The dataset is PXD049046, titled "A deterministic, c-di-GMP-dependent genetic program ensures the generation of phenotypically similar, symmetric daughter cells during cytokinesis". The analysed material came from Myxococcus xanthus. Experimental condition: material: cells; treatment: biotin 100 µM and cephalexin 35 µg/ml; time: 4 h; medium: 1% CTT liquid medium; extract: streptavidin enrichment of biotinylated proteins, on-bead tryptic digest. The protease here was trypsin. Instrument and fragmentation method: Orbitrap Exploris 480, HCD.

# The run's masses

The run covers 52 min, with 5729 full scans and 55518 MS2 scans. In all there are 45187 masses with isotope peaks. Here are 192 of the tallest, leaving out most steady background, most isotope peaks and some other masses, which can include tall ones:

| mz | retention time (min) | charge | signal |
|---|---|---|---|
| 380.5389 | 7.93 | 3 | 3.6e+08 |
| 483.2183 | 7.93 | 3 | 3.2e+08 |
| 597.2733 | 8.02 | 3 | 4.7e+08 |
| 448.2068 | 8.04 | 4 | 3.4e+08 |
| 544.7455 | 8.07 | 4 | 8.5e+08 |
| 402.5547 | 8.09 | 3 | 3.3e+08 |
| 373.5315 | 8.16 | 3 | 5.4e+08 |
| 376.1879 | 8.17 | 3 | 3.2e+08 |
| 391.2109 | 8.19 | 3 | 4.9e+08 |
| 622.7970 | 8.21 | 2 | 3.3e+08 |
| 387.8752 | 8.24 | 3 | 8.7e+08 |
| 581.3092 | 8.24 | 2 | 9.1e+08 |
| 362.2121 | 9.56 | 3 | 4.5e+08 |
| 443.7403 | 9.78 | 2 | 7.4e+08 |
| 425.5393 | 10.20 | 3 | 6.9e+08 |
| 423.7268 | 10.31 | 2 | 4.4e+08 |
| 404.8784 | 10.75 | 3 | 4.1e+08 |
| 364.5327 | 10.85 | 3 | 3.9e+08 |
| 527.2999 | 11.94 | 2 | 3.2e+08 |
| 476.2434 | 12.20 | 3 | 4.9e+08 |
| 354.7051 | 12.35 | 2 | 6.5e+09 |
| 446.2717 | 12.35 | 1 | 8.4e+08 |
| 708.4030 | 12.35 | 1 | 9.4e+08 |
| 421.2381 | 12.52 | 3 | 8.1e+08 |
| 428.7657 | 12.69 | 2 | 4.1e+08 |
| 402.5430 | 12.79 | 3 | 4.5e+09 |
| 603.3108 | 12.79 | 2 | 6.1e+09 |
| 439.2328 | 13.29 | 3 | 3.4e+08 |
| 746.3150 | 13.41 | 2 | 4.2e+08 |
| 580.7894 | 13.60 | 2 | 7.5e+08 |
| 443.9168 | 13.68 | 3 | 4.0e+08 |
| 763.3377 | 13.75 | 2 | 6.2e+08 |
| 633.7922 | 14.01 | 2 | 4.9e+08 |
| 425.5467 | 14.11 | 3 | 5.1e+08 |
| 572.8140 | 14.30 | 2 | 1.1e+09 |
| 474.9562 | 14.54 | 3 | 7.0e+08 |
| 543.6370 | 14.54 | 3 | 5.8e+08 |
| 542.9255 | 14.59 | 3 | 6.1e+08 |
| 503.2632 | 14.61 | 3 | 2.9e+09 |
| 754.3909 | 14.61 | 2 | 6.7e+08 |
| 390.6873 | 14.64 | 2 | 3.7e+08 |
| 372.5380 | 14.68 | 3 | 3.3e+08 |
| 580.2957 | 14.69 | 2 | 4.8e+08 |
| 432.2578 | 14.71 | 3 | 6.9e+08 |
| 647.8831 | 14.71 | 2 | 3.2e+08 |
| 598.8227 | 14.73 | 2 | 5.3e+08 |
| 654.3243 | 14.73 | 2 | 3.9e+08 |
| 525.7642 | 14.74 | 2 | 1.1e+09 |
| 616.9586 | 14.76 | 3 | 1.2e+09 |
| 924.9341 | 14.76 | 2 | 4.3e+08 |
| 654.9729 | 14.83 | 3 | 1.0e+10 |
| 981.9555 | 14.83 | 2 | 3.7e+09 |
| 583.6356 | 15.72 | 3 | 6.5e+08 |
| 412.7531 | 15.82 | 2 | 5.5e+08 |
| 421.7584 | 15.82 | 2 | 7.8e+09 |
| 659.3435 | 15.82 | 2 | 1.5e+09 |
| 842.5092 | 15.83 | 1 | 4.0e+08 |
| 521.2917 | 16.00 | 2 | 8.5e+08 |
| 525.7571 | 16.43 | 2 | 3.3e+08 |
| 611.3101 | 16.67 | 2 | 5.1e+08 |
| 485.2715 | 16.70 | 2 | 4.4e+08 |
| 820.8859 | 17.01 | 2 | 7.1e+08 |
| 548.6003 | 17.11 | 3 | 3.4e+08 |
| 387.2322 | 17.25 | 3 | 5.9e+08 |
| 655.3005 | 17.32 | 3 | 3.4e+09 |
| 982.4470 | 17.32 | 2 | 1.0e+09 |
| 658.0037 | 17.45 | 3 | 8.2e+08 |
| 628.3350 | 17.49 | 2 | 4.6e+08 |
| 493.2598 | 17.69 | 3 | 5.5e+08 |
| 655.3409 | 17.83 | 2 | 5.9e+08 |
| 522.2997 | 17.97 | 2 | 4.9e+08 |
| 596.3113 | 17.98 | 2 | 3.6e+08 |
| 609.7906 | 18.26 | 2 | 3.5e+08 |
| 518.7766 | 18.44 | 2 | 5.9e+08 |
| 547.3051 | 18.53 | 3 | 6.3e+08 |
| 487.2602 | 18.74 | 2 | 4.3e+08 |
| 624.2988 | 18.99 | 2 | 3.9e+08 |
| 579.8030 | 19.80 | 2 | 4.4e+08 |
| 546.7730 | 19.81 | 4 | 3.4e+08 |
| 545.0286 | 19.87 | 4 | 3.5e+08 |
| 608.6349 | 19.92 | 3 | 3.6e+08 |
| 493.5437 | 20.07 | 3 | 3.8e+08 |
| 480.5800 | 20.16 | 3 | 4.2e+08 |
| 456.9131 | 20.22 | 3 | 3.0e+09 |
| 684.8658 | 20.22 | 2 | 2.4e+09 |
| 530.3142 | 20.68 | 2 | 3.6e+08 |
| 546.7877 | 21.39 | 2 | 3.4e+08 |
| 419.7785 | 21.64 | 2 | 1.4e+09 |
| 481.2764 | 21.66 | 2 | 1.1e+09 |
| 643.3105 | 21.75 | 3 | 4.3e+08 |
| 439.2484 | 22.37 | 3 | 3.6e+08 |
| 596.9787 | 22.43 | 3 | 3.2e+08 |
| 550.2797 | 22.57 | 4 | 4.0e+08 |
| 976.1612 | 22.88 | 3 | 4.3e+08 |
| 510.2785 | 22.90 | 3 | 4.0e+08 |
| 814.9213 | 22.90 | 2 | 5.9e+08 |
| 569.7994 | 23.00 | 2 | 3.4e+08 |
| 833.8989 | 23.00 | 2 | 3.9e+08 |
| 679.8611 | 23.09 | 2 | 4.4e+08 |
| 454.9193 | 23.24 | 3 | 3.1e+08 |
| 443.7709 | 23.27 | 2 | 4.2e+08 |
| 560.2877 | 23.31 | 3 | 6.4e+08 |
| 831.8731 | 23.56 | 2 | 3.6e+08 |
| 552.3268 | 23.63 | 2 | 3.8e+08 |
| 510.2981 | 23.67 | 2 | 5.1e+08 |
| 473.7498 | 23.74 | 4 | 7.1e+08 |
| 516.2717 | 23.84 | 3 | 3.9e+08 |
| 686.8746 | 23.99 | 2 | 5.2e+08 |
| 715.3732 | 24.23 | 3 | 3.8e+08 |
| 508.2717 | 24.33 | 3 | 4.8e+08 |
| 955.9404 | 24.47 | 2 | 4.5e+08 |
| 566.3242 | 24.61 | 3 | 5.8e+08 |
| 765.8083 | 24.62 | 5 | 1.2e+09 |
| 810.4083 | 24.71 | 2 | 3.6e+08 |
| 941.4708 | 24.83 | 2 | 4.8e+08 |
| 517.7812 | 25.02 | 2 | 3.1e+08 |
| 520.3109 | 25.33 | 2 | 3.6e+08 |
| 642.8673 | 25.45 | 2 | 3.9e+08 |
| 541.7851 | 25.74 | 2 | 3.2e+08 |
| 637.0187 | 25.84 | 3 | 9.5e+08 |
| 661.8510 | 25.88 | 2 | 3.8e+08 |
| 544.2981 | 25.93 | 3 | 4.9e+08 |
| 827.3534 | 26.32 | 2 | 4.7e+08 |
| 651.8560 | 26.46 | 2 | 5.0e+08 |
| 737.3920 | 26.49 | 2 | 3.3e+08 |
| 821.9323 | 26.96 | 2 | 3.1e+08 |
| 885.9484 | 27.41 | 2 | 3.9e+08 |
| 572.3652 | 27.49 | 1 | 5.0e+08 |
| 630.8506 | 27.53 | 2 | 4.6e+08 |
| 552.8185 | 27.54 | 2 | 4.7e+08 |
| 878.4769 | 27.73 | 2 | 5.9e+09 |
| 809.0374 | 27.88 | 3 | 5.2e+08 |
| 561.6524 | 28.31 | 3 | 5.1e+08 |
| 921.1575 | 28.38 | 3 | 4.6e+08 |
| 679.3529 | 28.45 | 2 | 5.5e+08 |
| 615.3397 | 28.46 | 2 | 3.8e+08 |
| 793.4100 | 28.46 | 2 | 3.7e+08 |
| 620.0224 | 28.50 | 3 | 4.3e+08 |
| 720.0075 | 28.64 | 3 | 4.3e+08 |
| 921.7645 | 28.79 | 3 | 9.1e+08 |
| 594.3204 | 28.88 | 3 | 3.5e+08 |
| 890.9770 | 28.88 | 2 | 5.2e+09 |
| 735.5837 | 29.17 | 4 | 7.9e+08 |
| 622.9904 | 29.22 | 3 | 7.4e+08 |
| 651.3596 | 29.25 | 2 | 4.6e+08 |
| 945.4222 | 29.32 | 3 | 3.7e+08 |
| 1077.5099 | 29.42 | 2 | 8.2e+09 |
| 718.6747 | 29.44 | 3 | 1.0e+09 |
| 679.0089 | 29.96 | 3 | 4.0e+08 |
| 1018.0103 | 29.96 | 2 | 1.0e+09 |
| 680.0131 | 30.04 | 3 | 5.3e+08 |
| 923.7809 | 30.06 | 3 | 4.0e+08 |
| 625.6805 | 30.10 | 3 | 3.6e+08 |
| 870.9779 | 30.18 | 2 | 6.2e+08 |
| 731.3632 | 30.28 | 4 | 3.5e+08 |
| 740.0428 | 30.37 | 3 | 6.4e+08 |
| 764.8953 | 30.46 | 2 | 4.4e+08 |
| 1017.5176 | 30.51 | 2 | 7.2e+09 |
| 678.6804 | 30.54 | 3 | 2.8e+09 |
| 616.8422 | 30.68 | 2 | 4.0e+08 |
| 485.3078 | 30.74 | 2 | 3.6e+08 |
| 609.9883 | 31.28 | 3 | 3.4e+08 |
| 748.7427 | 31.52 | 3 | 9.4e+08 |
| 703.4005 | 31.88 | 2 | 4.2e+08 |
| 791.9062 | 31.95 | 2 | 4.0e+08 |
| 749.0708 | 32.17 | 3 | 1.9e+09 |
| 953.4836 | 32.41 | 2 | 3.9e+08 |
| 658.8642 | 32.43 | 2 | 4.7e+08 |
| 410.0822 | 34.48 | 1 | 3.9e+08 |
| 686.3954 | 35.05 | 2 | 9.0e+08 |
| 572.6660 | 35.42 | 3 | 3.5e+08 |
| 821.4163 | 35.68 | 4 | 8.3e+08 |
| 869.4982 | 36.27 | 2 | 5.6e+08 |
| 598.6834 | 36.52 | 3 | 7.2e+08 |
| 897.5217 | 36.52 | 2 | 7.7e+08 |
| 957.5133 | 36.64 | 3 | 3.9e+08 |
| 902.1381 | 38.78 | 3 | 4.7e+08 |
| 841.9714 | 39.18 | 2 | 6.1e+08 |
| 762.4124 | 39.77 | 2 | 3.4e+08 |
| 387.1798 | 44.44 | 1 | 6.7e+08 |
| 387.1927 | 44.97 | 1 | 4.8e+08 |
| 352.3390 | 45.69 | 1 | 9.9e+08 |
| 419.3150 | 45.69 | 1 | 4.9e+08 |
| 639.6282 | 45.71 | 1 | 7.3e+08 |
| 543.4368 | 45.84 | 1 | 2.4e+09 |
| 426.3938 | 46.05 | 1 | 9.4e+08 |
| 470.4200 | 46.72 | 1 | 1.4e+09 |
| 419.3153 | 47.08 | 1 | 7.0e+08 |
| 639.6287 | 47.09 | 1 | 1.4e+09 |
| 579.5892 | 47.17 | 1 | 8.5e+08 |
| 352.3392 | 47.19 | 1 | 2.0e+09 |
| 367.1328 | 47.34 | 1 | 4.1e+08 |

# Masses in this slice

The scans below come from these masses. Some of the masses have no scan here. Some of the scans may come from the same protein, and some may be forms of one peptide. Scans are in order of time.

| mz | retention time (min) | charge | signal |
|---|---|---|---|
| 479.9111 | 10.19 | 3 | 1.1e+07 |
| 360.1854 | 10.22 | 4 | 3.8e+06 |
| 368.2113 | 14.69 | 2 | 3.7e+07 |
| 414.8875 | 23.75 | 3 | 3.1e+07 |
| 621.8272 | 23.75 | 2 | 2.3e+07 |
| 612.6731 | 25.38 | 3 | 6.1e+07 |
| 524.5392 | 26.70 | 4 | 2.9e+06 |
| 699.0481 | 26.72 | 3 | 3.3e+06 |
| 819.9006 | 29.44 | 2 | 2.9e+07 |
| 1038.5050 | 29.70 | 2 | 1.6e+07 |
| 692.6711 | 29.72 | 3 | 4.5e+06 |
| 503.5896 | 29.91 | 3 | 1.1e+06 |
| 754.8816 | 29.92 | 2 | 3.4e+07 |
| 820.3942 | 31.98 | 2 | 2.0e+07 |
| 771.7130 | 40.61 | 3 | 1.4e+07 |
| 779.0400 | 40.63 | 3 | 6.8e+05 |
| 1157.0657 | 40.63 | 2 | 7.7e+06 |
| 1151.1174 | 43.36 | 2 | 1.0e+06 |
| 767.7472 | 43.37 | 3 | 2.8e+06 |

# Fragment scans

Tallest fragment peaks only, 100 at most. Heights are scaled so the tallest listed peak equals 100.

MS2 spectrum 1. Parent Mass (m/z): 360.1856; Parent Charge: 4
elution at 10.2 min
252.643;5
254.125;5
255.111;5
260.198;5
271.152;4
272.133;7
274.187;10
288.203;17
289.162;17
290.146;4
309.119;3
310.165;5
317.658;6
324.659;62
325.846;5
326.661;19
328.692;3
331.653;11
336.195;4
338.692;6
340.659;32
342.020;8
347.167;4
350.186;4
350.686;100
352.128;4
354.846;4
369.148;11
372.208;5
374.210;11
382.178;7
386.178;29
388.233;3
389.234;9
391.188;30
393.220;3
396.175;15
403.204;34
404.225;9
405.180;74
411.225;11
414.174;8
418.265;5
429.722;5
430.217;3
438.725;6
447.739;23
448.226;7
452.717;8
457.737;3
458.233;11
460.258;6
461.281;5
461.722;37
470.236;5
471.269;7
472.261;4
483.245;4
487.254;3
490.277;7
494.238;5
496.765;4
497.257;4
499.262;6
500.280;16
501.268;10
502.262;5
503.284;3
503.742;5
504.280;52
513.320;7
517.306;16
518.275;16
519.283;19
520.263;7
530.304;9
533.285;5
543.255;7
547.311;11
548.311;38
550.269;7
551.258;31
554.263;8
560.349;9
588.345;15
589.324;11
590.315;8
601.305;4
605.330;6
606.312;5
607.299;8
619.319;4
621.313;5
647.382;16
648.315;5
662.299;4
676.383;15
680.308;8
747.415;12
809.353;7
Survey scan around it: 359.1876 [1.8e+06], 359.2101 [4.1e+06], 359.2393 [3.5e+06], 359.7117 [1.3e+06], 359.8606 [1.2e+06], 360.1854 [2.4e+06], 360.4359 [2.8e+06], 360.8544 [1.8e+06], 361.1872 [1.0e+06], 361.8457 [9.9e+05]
Explained peaks: 405.18 = b6++, 461.72 = b7++, 403.20 = y3, 340.66 = b5++, 386.18 = y3-NH3, 289.16 = y2, 396.18 = b6-H2O++, 331.65 = b5-H2O++, 680.31 = b5, 452.72 = b7-H2O++, 809.35 = b6, 543.26 = b4, 499.26 = y4-NH3, 271.15 = y2-H2O, 662.30 = b5-H2O
Putative peptide: ERQEHELINNR
Assignment confidence: near certain

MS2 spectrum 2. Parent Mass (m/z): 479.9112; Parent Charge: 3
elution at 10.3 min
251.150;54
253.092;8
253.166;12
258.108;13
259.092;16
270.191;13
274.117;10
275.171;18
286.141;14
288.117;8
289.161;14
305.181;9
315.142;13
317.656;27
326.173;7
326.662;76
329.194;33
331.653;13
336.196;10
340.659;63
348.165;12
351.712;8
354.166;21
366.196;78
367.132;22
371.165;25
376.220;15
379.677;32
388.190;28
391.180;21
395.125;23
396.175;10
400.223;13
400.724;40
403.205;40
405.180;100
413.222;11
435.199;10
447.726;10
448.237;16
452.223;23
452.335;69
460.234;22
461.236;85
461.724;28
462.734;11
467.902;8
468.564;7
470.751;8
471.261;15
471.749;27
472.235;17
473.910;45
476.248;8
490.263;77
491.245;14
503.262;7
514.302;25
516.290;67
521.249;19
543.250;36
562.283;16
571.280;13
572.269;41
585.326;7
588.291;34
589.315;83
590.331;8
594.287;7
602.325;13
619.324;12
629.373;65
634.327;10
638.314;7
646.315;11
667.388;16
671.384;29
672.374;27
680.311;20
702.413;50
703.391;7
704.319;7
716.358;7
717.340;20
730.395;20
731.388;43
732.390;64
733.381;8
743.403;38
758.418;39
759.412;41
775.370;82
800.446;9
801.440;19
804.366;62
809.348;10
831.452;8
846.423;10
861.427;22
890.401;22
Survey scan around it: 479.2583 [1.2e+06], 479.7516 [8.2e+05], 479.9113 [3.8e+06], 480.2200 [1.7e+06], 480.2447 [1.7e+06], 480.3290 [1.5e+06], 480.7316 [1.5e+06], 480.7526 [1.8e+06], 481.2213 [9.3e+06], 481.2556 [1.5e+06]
The same neutral mass as scan 1, in a different charge state and at about the same time. Recurring here: scan 1's b4, b5, b5++, b6, b6++, b7++, y2 and y3.
Explained peaks: 405.18 = b6++, 516.29 = y4, 629.37 = y5, 340.66 = b5++, 473.91 = parent-H2O+++, 403.21 = y3, 758.42 = y6, 543.25 = b4, 461.72 = b7++, 680.31 = b5, 448.24 = y7++, 289.16 = y2, 331.65 = b5-H2O++, 396.18 = b6-H2O++, 809.35 = b6
Putative peptide: ERQEHELINNR
Assignment confidence: near certain

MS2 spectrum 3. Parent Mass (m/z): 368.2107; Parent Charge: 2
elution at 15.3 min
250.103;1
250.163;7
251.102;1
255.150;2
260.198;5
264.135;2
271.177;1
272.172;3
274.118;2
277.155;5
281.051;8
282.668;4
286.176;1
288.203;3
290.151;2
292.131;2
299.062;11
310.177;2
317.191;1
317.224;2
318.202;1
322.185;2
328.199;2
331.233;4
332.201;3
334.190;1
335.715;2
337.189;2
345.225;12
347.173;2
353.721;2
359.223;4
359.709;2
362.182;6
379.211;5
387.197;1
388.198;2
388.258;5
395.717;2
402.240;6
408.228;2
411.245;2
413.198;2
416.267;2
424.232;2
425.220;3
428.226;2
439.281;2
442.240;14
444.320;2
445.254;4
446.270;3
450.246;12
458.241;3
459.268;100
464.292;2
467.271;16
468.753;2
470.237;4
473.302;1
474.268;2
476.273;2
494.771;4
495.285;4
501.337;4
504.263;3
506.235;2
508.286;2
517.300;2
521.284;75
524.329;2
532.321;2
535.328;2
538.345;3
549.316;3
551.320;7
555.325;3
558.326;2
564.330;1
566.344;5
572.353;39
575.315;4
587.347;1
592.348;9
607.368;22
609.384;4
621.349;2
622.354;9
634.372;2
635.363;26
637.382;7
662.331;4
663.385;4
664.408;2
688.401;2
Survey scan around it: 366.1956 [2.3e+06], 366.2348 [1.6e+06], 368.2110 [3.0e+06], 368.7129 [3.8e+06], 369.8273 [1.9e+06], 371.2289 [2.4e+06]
Explained peaks: 521.28 = y5, 450.25 = y4, 362.18 = y3-NH3, 379.21 = y3, 504.26 = y5-NH3, 634.37 = y6, 286.18 = b3
Putative peptide: TIAAFGR
Assignment confidence: very likely

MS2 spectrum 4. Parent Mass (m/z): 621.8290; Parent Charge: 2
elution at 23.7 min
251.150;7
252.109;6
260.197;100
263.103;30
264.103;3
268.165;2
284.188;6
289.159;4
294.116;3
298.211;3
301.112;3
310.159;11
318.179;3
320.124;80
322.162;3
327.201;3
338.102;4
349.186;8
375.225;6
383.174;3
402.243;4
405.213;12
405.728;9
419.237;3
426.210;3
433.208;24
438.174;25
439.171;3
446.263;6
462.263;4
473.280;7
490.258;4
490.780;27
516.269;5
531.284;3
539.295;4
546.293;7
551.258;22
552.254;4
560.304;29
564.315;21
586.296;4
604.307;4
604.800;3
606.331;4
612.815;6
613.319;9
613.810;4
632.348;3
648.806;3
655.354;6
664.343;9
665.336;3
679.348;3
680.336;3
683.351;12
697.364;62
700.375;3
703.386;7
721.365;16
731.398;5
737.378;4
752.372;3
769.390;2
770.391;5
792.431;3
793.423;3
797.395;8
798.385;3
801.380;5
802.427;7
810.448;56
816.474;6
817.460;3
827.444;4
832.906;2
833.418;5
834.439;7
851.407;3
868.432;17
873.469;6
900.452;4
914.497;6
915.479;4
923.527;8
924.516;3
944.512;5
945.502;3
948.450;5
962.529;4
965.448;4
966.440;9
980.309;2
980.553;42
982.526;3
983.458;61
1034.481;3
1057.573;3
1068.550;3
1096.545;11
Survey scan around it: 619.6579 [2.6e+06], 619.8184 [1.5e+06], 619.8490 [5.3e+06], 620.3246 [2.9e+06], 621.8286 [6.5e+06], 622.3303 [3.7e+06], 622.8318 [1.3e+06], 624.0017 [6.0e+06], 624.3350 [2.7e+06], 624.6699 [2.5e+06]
Explained peaks: 260.20 = y2, 320.12 = b3, 697.36 = y6, 983.46 = b9, 810.45 = y7, 980.55 = y9, 263.10 = b2, 560.30 = y5, 490.78 = y9++, 438.17 = int HNAD, 433.21 = b4, 564.32 = y10++, 868.43 = b8, 683.35 = b6, 405.21 = a4, 1096.55 = b10, 405.73 = y7++, 613.32 = parent-NH3++, 966.44 = b9-NH3, 349.19 = y6++, 797.40 = b7, 923.53 = y8, 546.29 = b5, 251.15 = int LH, 655.35 = a6, 252.11 = int HN, 375.23 = y3, 446.26 = y4, 965.45 = b9-H2O, 318.18 = int FGL, 680.34 = y6-NH3, 679.35 = y6-H2O, 665.34 = b6-H2O, 1068.55 = a10, 301.11 = int NAD, 792.43 = y7-H2O, 793.42 = y7-NH3, 851.41 = b8-NH3, 426.21 = b8-NH3++
Putative peptide: DFGLLHNADLK
Assignment confidence: near certain

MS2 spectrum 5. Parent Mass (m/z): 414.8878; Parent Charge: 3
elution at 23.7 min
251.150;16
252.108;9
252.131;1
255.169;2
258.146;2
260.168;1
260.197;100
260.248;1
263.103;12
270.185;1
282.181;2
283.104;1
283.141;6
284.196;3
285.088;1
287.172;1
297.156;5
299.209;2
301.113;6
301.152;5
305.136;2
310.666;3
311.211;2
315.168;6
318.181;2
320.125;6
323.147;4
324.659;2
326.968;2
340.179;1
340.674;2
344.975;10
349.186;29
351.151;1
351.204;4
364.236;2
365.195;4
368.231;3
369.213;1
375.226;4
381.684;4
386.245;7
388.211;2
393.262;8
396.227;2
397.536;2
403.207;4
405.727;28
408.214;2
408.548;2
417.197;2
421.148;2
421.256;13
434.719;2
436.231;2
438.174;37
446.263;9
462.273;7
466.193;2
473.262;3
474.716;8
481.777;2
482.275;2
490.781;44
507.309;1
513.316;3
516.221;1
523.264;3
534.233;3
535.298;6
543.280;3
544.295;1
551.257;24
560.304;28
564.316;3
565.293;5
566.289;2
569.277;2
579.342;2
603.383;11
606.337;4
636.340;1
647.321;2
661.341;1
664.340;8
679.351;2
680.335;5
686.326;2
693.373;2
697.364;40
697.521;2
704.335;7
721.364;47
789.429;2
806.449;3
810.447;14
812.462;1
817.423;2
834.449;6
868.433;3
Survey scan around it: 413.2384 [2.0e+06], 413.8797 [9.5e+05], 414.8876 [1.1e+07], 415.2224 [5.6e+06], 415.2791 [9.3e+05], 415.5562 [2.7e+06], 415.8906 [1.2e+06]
Same neutral mass as scan 4, in a different charge state and at about the same time. The peaks in common include that scan's y4, y5, y6, y6++, y7, y7++, y9++ and y10++.
Explained peaks: 260.20 = y2, 490.78 = y9++, 697.36 = y6, 438.17 = int HNAD, 349.19 = y6++, 560.30 = y5, 405.73 = y7++, 251.15 = int LH, 810.45 = y7, 421.26 = int GLLH, 263.10 = b2, 252.11 = int HN, 446.26 = y4, 462.27 = y8++, 320.13 = b3, 301.11 = int NAD, 680.34 = y6-NH3, 365.20 = int LHN, 375.23 = y3, 323.15 = int HNA, 868.43 = b8, 564.32 = y10++, 543.28 = y5-NH3, 284.20 = int GLL, 679.35 = y6-H2O, 364.24 = int LLH, 482.28 = y9-H2O++ iso1, 318.18 = int FGL, 481.78 = y9-H2O++, 434.72 = b8++, 340.67 = y6-NH3++, 436.23 = int LHNA, 340.18 = y6-H2O++
Putative peptide: DFGLLHNADLK
Assignment confidence: near certain

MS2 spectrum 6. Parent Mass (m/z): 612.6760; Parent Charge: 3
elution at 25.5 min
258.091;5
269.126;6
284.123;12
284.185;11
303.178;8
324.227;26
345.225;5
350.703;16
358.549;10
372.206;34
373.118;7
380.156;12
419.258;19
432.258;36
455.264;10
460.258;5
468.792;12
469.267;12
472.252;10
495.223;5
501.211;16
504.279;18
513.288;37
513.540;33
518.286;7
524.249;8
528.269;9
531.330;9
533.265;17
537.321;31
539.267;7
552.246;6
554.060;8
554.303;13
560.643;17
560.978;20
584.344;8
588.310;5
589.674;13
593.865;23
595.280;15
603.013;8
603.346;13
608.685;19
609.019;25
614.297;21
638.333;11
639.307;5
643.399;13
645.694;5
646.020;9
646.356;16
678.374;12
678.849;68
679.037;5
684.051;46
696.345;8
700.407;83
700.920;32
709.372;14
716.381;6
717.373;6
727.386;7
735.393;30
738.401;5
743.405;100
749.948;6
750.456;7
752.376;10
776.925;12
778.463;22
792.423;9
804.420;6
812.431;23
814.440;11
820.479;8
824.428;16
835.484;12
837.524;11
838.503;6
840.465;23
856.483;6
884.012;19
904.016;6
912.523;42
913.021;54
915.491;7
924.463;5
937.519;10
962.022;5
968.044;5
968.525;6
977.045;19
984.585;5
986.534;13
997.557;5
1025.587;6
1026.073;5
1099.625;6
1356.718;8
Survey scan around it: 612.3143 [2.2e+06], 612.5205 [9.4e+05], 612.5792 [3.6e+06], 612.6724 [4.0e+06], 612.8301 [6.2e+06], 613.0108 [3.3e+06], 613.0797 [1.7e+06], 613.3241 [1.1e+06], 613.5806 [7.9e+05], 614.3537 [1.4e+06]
Explained peaks: 743.41 = y6, 678.85 = y11++, 372.21 = y6++, 735.39 = y12++, 324.23 = int PLL, 840.47 = y14++, 614.30 = int PC(cam)DKI, 560.98 = y14+++ iso1, 560.64 = y14+++, 533.27 = y4, 646.36 = y5, 501.21 = int PC(cam)DK, 303.18 = y2, 1356.72 = y11, 373.12 = int PC(cam)D, 856.48 = y7, 1099.63 = y9, 984.59 = y8
Putative peptide: GVPLLPC(cam)DKIPITEQR
Assignment confidence: very likely
Another precursor seems to contribute: VNPPAC(cam)LVATNPVTLDR, charge 3, m/z 612.99; its peaks: 504.28 = y4, 603.35 = y5, 752.38 = b7, 814.44 = y7, 915.49 = y8, 986.53 = y9

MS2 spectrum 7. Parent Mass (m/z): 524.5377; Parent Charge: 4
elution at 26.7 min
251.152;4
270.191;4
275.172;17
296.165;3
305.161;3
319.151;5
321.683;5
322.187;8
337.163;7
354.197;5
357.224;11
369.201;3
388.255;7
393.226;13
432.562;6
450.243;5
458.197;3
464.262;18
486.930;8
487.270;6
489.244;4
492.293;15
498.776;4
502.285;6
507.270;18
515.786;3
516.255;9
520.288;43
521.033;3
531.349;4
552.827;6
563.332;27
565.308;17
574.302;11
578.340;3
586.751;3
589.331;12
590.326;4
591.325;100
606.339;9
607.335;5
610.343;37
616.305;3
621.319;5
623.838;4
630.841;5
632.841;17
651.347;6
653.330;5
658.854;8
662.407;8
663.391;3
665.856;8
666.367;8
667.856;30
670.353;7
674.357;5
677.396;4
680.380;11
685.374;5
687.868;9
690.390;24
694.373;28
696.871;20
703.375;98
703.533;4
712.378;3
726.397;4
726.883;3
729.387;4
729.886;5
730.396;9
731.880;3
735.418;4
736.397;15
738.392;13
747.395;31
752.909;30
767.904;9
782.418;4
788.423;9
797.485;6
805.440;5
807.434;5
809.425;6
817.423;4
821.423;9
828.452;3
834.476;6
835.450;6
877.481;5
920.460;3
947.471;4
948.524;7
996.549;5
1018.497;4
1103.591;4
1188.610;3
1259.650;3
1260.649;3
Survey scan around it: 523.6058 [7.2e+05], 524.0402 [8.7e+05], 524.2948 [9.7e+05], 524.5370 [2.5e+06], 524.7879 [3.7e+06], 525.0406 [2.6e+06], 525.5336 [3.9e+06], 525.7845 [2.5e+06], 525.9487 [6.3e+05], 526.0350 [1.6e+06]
Explained peaks: 591.33 = b5, 703.38 = y13++, 520.29 = b4, 610.34 = y11++, 667.86 = y12++, 752.91 = y14++, 694.37 = y13-H2O++, 563.33 = a5, 690.39 = b6, 275.17 = y3, 736.40 = y7, 492.29 = a4, 589.33 = y6, 680.38 = b12++, 574.30 = b10++, 357.22 = b3, 788.42 = y15++, 658.85 = y12-H2O++, 388.26 = y4, 552.83 = y10++, 630.84 = b11++, 270.19 = b2, 458.20 = int ADDR, 296.17 = b5++
Putative peptide: RLSYAVADDRLVFSNIGAK
Assignment confidence: near certain
Another precursor seems to contribute: HAQLGVTQVRPEAFTAAFR, charge 4, m/z 525.53; its peaks: 322.19 = y2, 337.16 = b3, 393.23 = y3, 450.24 = b4, 464.26 = y4, 507.27 = b5, 565.31 = y5, 606.34 = b6, 712.38 = y6

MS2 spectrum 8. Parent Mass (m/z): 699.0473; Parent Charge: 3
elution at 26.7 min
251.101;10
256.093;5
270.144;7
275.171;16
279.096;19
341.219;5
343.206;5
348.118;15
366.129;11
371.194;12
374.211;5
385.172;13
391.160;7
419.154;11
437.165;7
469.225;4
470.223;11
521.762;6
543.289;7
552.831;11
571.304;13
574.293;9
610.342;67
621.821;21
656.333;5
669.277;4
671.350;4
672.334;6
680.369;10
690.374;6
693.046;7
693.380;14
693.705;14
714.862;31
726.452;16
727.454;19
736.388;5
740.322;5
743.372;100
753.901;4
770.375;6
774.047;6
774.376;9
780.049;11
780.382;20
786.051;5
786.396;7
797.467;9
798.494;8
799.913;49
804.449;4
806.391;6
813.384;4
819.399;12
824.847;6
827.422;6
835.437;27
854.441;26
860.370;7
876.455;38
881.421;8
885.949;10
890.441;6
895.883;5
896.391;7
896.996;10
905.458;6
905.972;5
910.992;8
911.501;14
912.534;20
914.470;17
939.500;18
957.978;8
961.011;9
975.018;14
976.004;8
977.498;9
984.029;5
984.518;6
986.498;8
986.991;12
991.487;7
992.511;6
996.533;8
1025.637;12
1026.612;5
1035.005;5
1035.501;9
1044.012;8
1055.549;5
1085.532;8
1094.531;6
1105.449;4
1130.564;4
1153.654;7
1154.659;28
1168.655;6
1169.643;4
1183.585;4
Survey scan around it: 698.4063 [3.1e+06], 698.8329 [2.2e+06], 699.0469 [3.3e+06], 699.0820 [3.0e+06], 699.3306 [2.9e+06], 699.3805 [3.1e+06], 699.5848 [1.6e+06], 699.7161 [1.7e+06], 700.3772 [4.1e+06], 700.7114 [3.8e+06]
The same neutral mass as scan 7, in a different charge state and at about the same time. Recurring here: that scan's b10++, b12++, y3, y7, y10++ and y11++.
Explained peaks: 610.34 = y11++, 876.46 = b8, 854.44 = b15++, 621.82 = b11-H2O++, 939.50 = b17++, 275.17 = y3, 693.38 = parent-NH3+++, 911.50 = b16++ iso1, 975.02 = b18++, 552.83 = y10++, 680.37 = b12++, 574.29 = b10++, 961.01 = y18-H2O++, 910.99 = b16++, 991.49 = b9, 693.05 = parent-H2O+++, 736.39 = y7, 753.90 = b13++, 1130.56 = b10-NH3
Putative peptide: RLSYAVADDRLVFSNIGAK
Assignment confidence: near certain

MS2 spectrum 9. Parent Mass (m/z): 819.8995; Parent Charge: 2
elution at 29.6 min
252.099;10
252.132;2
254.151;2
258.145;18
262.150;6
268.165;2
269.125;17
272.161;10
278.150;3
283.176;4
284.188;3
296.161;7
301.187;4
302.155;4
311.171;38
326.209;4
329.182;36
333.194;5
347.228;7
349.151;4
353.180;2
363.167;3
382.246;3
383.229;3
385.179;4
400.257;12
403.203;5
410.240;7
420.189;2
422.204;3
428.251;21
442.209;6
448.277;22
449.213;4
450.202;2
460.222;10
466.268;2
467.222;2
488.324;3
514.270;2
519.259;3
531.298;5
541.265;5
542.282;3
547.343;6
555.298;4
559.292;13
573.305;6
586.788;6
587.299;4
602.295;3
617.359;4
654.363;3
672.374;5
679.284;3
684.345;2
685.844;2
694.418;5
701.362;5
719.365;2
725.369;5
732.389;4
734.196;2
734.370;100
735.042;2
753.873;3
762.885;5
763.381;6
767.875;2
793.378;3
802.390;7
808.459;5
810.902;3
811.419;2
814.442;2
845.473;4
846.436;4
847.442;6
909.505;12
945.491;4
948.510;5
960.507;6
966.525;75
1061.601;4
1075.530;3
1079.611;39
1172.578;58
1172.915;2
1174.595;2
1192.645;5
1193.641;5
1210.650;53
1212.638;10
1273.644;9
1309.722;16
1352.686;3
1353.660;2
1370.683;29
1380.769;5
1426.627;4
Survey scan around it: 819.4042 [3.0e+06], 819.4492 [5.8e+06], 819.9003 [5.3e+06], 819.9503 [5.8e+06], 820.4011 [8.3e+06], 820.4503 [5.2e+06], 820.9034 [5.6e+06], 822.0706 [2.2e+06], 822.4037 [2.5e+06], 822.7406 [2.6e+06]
Explained peaks: 734.37 = y13++, 1172.58 = y10, 1370.68 = y12, 269.13 = b3, 252.10 = b3-NH3, 1273.64 = y11, 296.16 = int PPT, 960.51 = y8, 262.15 = y2, 586.79 = y10++, 763.38 = y14++ iso1, 725.37 = y13-H2O++, 762.89 = y14++, 617.36 = y5, 845.47 = y7, 732.39 = y6, 349.15 = b4-NH3, 449.21 = b5-H2O, 278.15 = int PPT-H2O, 1352.69 = y12-H2O, 753.87 = y14-H2O++, 810.90 = parent-H2O++, 488.32 = y4, 1075.53 = y9, 353.18 = int GPPT, 685.84 = y12++, 450.20 = b5-NH3, 1353.66 = y12-NH3, 467.22 = b5
Putative peptide: NGPPTPDDLDELLSR
Assignment confidence: near certain
Another precursor seems to contribute: GVTAVMIGTNFVTVTK, charge 2, m/z 819.45; its peaks: 258.15 = b3, 329.18 = b4, 347.23 = y3, 428.25 = b5, 448.28 = y4, 547.34 = y5, 559.29 = b6, 672.37 = b7, 694.42 = y6, 808.46 = y7, 909.51 = y8, 966.53 = y9, 1079.61 = y10, 1210.65 = y11, 1309.72 = y12

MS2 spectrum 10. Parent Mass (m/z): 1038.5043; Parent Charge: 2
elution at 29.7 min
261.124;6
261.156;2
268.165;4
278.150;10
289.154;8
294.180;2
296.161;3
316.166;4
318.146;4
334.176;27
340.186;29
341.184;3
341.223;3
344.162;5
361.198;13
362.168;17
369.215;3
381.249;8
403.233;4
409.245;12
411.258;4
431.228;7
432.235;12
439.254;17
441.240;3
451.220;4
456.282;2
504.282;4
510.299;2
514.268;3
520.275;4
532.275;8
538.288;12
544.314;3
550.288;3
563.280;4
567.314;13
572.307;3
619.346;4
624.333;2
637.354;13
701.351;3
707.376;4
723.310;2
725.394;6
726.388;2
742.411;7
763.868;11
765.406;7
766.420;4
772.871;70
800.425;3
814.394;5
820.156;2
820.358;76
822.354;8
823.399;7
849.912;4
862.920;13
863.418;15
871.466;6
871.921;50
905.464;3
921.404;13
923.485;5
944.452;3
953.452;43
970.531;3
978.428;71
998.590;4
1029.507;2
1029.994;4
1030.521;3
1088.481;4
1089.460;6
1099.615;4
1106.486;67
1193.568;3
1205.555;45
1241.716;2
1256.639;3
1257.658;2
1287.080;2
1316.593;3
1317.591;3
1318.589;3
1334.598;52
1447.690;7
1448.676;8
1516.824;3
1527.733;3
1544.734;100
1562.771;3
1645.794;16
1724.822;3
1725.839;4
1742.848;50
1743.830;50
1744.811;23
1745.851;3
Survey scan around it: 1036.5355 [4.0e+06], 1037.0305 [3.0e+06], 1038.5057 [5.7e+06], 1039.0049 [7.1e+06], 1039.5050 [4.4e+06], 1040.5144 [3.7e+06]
Explained peaks: 1544.73 = y13, 820.36 = y6, 978.43 = y8, 772.87 = y13++, 1106.49 = y9, 1334.60 = y11, 871.92 = y15++, 1742.85 = y15, 1205.56 = y10, 953.45 = y16++, 340.19 = int PIE, 334.18 = b3, 362.17 = int YPT, 439.25 = int PIEV, 1645.79 = y14, 863.42 = y15-H2O++ iso1, 637.35 = int PTPIEV, 361.20 = y2, 567.31 = int PIEVQ, 921.40 = y7, 862.92 = y15-H2O++, 538.29 = int PTPIE, 409.25 = int PTPI, 432.24 = y3, 763.87 = y13-H2O++, 278.15 = int PTP-H2O, 532.28 = b5, 742.41 = b7, 823.40 = y14++, 431.23 = b4, 1447.69 = y12, 261.12 = int YP, 1089.46 = y9-NH3, 344.16 = int YPT-H2O, 814.39 = y14-H2O++, 1029.99 = parent-NH3++, 563.28 = y4, 1088.48 = y9-H2O, 504.28 = a5, 1725.84 = y15-H2O iso1, 316.17 = b3-H2O, 403.23 = a4, 514.27 = b5-H2O, 944.45 = y16-H2O++, 970.53 = b9, 1318.59 = y11-H2O iso2, 296.16 = int PTP, 1724.82 = y15-H2O, 1317.59 = y11-H2O iso1, 1316.59 = y11-H2O, 723.31 = y5, 1029.51 = parent-H2O++, 624.33 = int PIEVQG
Putative peptide: GIYPTPIEVQGTPC(cam)MAWR
Assignment confidence: near certain

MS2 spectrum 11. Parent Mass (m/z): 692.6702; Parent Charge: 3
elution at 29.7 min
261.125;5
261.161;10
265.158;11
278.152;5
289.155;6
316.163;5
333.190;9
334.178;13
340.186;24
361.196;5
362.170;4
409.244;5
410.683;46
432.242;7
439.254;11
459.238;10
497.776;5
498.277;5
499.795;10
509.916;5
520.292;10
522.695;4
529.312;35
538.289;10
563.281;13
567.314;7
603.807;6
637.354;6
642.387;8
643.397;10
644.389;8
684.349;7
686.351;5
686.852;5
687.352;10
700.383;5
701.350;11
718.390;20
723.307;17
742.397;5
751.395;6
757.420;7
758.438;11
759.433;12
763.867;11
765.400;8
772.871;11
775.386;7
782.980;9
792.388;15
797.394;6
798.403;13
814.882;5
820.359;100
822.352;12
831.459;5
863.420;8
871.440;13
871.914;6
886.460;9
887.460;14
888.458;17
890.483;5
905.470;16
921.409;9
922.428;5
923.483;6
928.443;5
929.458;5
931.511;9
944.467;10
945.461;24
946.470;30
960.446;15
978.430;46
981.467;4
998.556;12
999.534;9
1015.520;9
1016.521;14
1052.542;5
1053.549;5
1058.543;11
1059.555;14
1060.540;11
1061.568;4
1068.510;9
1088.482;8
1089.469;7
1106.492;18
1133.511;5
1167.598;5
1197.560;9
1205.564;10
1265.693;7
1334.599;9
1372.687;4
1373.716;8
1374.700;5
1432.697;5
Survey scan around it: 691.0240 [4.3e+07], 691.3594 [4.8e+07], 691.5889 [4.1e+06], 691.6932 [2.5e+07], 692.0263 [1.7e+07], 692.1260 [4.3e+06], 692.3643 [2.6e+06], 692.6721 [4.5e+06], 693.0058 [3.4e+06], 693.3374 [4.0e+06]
Same neutral mass as scan 10, in a different charge state and at about the same time. The peaks in common include scan 10's y6, y7, y8, y9, y10, y11, y13++ and y15++.
Explained peaks: 820.36 = y6, 978.43 = y8, 410.68 = y6++, 340.19 = int PIE, 1106.49 = y9, 723.31 = y5, 563.28 = y4, 334.18 = b3, 871.44 = b8, 763.87 = y13-H2O++, 772.87 = y13++, 439.25 = int PIEV, 538.29 = int PTPIE, 1205.56 = y10, 1334.60 = y11, 921.41 = y7, 863.42 = y15-NH3++, 1088.48 = y9-H2O, 567.31 = int PIEVQ, 432.24 = y3, 1089.47 = y9-NH3, 637.35 = int PTPIEV, 871.91 = y15++, 409.24 = int PTPI, 361.20 = y2, 814.88 = y14-NH3++, 316.16 = b3-H2O, 362.17 = int YPT
Putative peptide: GIYPTPIEVQGTPC(cam)MAWR
Assignment confidence: near certain
Another precursor seems to contribute: LREYETIFLVKPDLTDDNVDKLK, charge 4, m/z 691.87; its peaks: 792.39 = b6, 831.46 = y7, 905.47 = b7, 1052.54 = b8

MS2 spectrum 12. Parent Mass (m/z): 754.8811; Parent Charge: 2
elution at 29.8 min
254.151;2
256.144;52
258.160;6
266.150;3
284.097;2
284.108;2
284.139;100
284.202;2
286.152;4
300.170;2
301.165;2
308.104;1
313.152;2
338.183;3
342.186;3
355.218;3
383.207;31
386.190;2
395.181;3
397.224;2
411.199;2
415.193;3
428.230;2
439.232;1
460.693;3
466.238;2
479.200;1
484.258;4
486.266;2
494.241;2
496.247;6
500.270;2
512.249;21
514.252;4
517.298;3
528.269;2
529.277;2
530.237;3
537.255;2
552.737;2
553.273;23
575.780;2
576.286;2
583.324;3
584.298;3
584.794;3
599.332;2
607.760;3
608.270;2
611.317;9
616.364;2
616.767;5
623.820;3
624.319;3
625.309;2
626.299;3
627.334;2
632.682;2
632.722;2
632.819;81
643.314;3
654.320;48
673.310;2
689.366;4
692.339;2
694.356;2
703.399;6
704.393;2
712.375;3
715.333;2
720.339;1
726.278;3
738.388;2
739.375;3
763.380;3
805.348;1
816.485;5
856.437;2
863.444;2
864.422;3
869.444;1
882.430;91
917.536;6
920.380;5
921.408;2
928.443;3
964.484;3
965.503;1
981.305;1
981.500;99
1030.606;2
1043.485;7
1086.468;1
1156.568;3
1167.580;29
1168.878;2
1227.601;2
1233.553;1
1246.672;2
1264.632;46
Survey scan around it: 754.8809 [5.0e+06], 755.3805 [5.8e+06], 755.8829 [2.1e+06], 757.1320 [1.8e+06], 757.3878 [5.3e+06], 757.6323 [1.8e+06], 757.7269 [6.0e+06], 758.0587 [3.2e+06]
Explained peaks: 284.14 = int PW, 981.50 = y9, 882.43 = y8, 632.82 = y11++, 256.14 = int PW-CO, 654.32 = y6, 1264.63 = y11, 383.21 = int PWV, 1167.58 = y10, 553.27 = y5, 512.25 = int PWVE, 611.32 = int PWVEV, 496.25 = y4, 689.37 = y12++, 864.42 = y8-H2O, 342.19 = b3, 624.32 = y11-H2O++ iso1, 623.82 = y11-H2O++, 964.48 = y9-NH3, 584.30 = y10++, 338.18 = y2, 627.33 = b5, 576.29 = y10-NH3++ iso1, 528.27 = b4, 500.27 = a4, 575.78 = y10-NH3++, 397.22 = int LPW, 439.23 = y3
Putative peptide: MLPWVEVTGGTYR
Assignment confidence: near certain

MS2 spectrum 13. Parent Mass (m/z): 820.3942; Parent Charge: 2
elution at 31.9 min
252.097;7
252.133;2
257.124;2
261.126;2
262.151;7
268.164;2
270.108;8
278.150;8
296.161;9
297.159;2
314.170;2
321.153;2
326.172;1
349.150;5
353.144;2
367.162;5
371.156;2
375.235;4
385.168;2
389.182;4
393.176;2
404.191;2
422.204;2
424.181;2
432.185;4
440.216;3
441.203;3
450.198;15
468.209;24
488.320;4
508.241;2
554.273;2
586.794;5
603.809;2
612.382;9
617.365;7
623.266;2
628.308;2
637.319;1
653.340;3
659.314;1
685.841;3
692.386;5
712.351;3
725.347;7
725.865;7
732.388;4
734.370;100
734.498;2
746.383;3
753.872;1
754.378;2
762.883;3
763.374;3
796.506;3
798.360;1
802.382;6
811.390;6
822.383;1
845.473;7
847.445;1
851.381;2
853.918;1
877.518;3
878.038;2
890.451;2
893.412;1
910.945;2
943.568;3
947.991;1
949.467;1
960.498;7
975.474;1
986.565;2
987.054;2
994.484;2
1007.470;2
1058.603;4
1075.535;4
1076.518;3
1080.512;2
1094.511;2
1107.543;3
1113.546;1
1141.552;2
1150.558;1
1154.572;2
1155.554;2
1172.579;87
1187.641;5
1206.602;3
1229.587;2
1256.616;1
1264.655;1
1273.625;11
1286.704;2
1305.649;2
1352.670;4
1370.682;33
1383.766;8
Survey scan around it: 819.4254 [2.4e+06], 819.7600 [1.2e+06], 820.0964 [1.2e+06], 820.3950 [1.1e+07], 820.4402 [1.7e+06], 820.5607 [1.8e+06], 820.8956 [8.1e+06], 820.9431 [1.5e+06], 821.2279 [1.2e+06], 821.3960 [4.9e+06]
Relative to scan 9, the neutral mass is about 0.99 Da heavier. Recurring here: scan 9's y9, y10, y10++, y11, y12, y12++, y13++ and y14++. Moved by the same mass: scan 9's b3 to 270.11, b5 to 468.21.
Explained peaks: 734.37 = y13++, 1172.58 = y10, 1370.68 = y12, 468.21 = b5, 450.20 = b5-H2O, 1273.63 = y11, 296.16 = int PPT, 278.15 = int PPT-H2O, 270.11 = b3, 252.10 = b3-H2O, 960.50 = y8, 617.37 = y5, 845.47 = y7, 262.15 = y2, 811.39 = parent-H2O++, 586.79 = y10++, 367.16 = b4, 349.15 = b4-H2O, 732.39 = y6, 375.24 = y3, 488.32 = y4, 1352.67 = y12-H2O, 1075.54 = y9, 440.22 = a5, 762.88 = y14++, 685.84 = y12++, 623.27 = int PPTPDD, 252.13 = int GPP, 1155.55 = y10-NH3, 1154.57 = y10-H2O, 508.24 = int PPTPD, 628.31 = y11-H2O++, 754.38 = y14-H2O++ iso1, 637.32 = y11++, 753.87 = y14-H2O++
Putative peptide: N(deam)GPPTPDDLDELLSR
Assignment confidence: near certain

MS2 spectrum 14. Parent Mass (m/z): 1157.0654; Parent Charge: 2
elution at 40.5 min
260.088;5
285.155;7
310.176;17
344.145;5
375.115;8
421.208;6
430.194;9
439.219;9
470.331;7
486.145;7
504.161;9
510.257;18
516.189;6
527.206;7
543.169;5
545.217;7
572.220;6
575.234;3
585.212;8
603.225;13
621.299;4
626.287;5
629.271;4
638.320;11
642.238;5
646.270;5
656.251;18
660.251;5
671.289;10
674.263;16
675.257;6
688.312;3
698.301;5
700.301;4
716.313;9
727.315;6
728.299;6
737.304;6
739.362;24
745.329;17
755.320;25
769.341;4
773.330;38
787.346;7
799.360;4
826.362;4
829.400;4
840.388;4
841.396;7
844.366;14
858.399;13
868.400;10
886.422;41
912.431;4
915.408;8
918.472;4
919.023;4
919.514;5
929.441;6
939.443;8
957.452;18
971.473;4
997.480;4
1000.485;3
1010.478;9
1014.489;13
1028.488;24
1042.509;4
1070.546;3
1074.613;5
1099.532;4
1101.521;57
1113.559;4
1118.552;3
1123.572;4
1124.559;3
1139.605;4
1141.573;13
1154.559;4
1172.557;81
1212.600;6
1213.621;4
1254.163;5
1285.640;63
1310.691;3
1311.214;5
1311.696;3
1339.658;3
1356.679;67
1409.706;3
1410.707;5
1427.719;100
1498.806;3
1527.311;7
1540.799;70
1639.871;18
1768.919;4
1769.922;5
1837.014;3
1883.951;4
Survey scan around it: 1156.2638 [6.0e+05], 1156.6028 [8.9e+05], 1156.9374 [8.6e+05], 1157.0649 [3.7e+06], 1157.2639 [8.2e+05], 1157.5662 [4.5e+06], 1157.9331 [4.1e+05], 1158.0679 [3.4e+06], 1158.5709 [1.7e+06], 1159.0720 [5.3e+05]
Explained peaks: 1172.56 = y10, 1540.80 = y14, 1356.68 = y12, 1285.64 = y11, 1101.52 = y9, 886.42 = b9, 773.33 = b8, 755.32 = b8-H2O, 1028.49 = b11, 739.36 = y6, 1639.87 = y15, 957.45 = b10, 510.26 = y4, 656.25 = b7-H2O, 310.18 = y2, 674.26 = b7, 1014.49 = y8, 1141.57 = b12, 638.32 = y5, 868.40 = b9-H2O, 439.22 = y3, 1010.48 = b11-H2O, 430.19 = b5, 375.12 = int SGDD, 939.44 = b10-H2O, 545.22 = b6, 527.21 = b6-H2O, 1212.60 = b13, 421.21 = y3-H2O, 344.15 = int DEV, 646.27 = a7, 260.09 = int SGD, 1769.92 = y16 iso1, 1883.95 = y17, 1768.92 = y16, 1123.57 = b12-H2O, 1339.66 = y12-NH3
Putative peptide: GLSGDDEVIAALASQFTQAEYK
Assignment confidence: near certain

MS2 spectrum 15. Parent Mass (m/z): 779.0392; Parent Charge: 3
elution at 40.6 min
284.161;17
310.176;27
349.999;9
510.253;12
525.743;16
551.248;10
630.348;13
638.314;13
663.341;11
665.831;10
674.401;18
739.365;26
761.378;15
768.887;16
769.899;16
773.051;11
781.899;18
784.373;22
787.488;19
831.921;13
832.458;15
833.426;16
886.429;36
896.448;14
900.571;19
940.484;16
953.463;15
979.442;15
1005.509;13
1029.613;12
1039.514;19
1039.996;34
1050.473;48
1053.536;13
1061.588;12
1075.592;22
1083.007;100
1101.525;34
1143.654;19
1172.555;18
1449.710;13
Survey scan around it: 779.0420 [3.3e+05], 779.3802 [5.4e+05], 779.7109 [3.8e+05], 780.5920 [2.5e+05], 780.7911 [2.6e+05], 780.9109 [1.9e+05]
Against scan 14, the neutral mass is about 21.98 Da heavier. Shared peaks include that scan's y2, y4, y5, y6, y9 and y10. Moved by the same mass: scan 14's b10 to 979.44, b11 to 1050.47.
Explained peaks: 1083.01 = y20++, 1050.47 = b11, 886.43 = y7, 1101.53 = y9, 310.18 = y2, 739.37 = y6, 1172.56 = y10, 953.46 = y17++, 979.44 = b10, 638.31 = y5, 510.25 = y4
Putative peptide: GLSGDDEVIAALASQFTQAEYK plus a sodium ion in place of a proton (+21.982 Da), site not determined
Assignment confidence: very likely

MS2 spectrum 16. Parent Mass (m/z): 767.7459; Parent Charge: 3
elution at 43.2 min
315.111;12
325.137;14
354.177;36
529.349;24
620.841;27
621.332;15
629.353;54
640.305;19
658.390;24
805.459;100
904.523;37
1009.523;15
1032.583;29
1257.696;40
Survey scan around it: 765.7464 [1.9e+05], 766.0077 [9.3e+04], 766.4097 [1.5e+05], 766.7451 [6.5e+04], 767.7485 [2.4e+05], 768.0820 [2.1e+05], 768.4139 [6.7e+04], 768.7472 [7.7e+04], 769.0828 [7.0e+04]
Explained peaks: 805.46 = y7, 629.35 = y11++, 1257.70 = y11, 904.52 = y8, 354.18 = int PQQ, 1032.58 = y9, 620.84 = y11-NH3++, 529.35 = y5, 658.39 = y6
Putative peptide: ATTPC(cam)TVLSLPQQVFEGLIAR
Assignment confidence: very likely

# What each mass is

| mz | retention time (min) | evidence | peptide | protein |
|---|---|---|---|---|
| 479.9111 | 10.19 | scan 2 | ERQEHELINNR | Cyclic nucleotide-binding domain protein (Q1CYZ5) |
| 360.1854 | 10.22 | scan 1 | ERQEHELINNR | Cyclic nucleotide-binding domain protein (Q1CYZ5) |
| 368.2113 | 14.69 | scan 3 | TIAAFGR | Cyclic nucleotide-binding domain protein (Q1CYZ5) |
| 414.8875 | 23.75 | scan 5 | DFGLLHNADLK | Cyclic nucleotide-binding domain protein (Q1CYZ5) |
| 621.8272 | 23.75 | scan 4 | DFGLLHNADLK | Cyclic nucleotide-binding domain protein (Q1CYZ5) |
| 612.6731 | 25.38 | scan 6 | GVPLLPC(cam)DKIPITEQR | Cyclic nucleotide-binding domain protein (Q1CYZ5) |
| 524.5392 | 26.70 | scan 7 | RLSYAVADDRLVFSNIGAK | Cyclic nucleotide-binding domain protein (Q1CYZ5) |
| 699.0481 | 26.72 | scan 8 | RLSYAVADDRLVFSNIGAK | Cyclic nucleotide-binding domain protein (Q1CYZ5) |
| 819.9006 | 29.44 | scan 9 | NGPPTPDDLDELLSR | Cyclic nucleotide-binding domain protein (Q1CYZ5) |
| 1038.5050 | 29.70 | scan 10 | GIYPTPIEVQGTPC(cam)MAWR | Cyclic nucleotide-binding domain protein (Q1CYZ5) |
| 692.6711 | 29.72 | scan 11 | GIYPTPIEVQGTPC(cam)MAWR | Cyclic nucleotide-binding domain protein (Q1CYZ5) |
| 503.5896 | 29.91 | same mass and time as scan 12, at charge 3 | MLPWVEVTGGTYR | Cyclic nucleotide-binding domain protein (Q1CYZ5) |
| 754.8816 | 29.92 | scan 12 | MLPWVEVTGGTYR | Cyclic nucleotide-binding domain protein (Q1CYZ5) |
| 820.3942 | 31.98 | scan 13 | N(deam)GPPTPDDLDELLSR | Cyclic nucleotide-binding domain protein (Q1CYZ5) |
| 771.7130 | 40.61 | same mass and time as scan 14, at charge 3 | GLSGDDEVIAALASQFTQAEYK | Cyclic nucleotide-binding domain protein (Q1CYZ5) |
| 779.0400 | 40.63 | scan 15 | GLSGDDEVIAALASQFTQAEYK plus a sodium ion in place of a proton (+21.982 Da), site not determined | Cyclic nucleotide-binding domain protein (Q1CYZ5) |
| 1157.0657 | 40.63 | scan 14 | GLSGDDEVIAALASQFTQAEYK | Cyclic nucleotide-binding domain protein (Q1CYZ5) |
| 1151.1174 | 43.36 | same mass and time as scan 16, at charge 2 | ATTPC(cam)TVLSLPQQVFEGLIAR | Cyclic nucleotide-binding domain protein (Q1CYZ5) |
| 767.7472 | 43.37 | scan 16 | ATTPC(cam)TVLSLPQQVFEGLIAR | Cyclic nucleotide-binding domain protein (Q1CYZ5) |

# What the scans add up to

- Scans 1, 2, 3, 4, 5, 6, 7, 8, 9, 10, 11, 12, 13, 14, 15 and 16: 10 peptides of Cyclic nucleotide-binding domain protein (MXAN_6249, Q1CYZ5). These scans cover residues 45-57, 61-79, 95-116, 180-200, 292-313, 320-334, 347-353 and 359-392 of its 465 residues.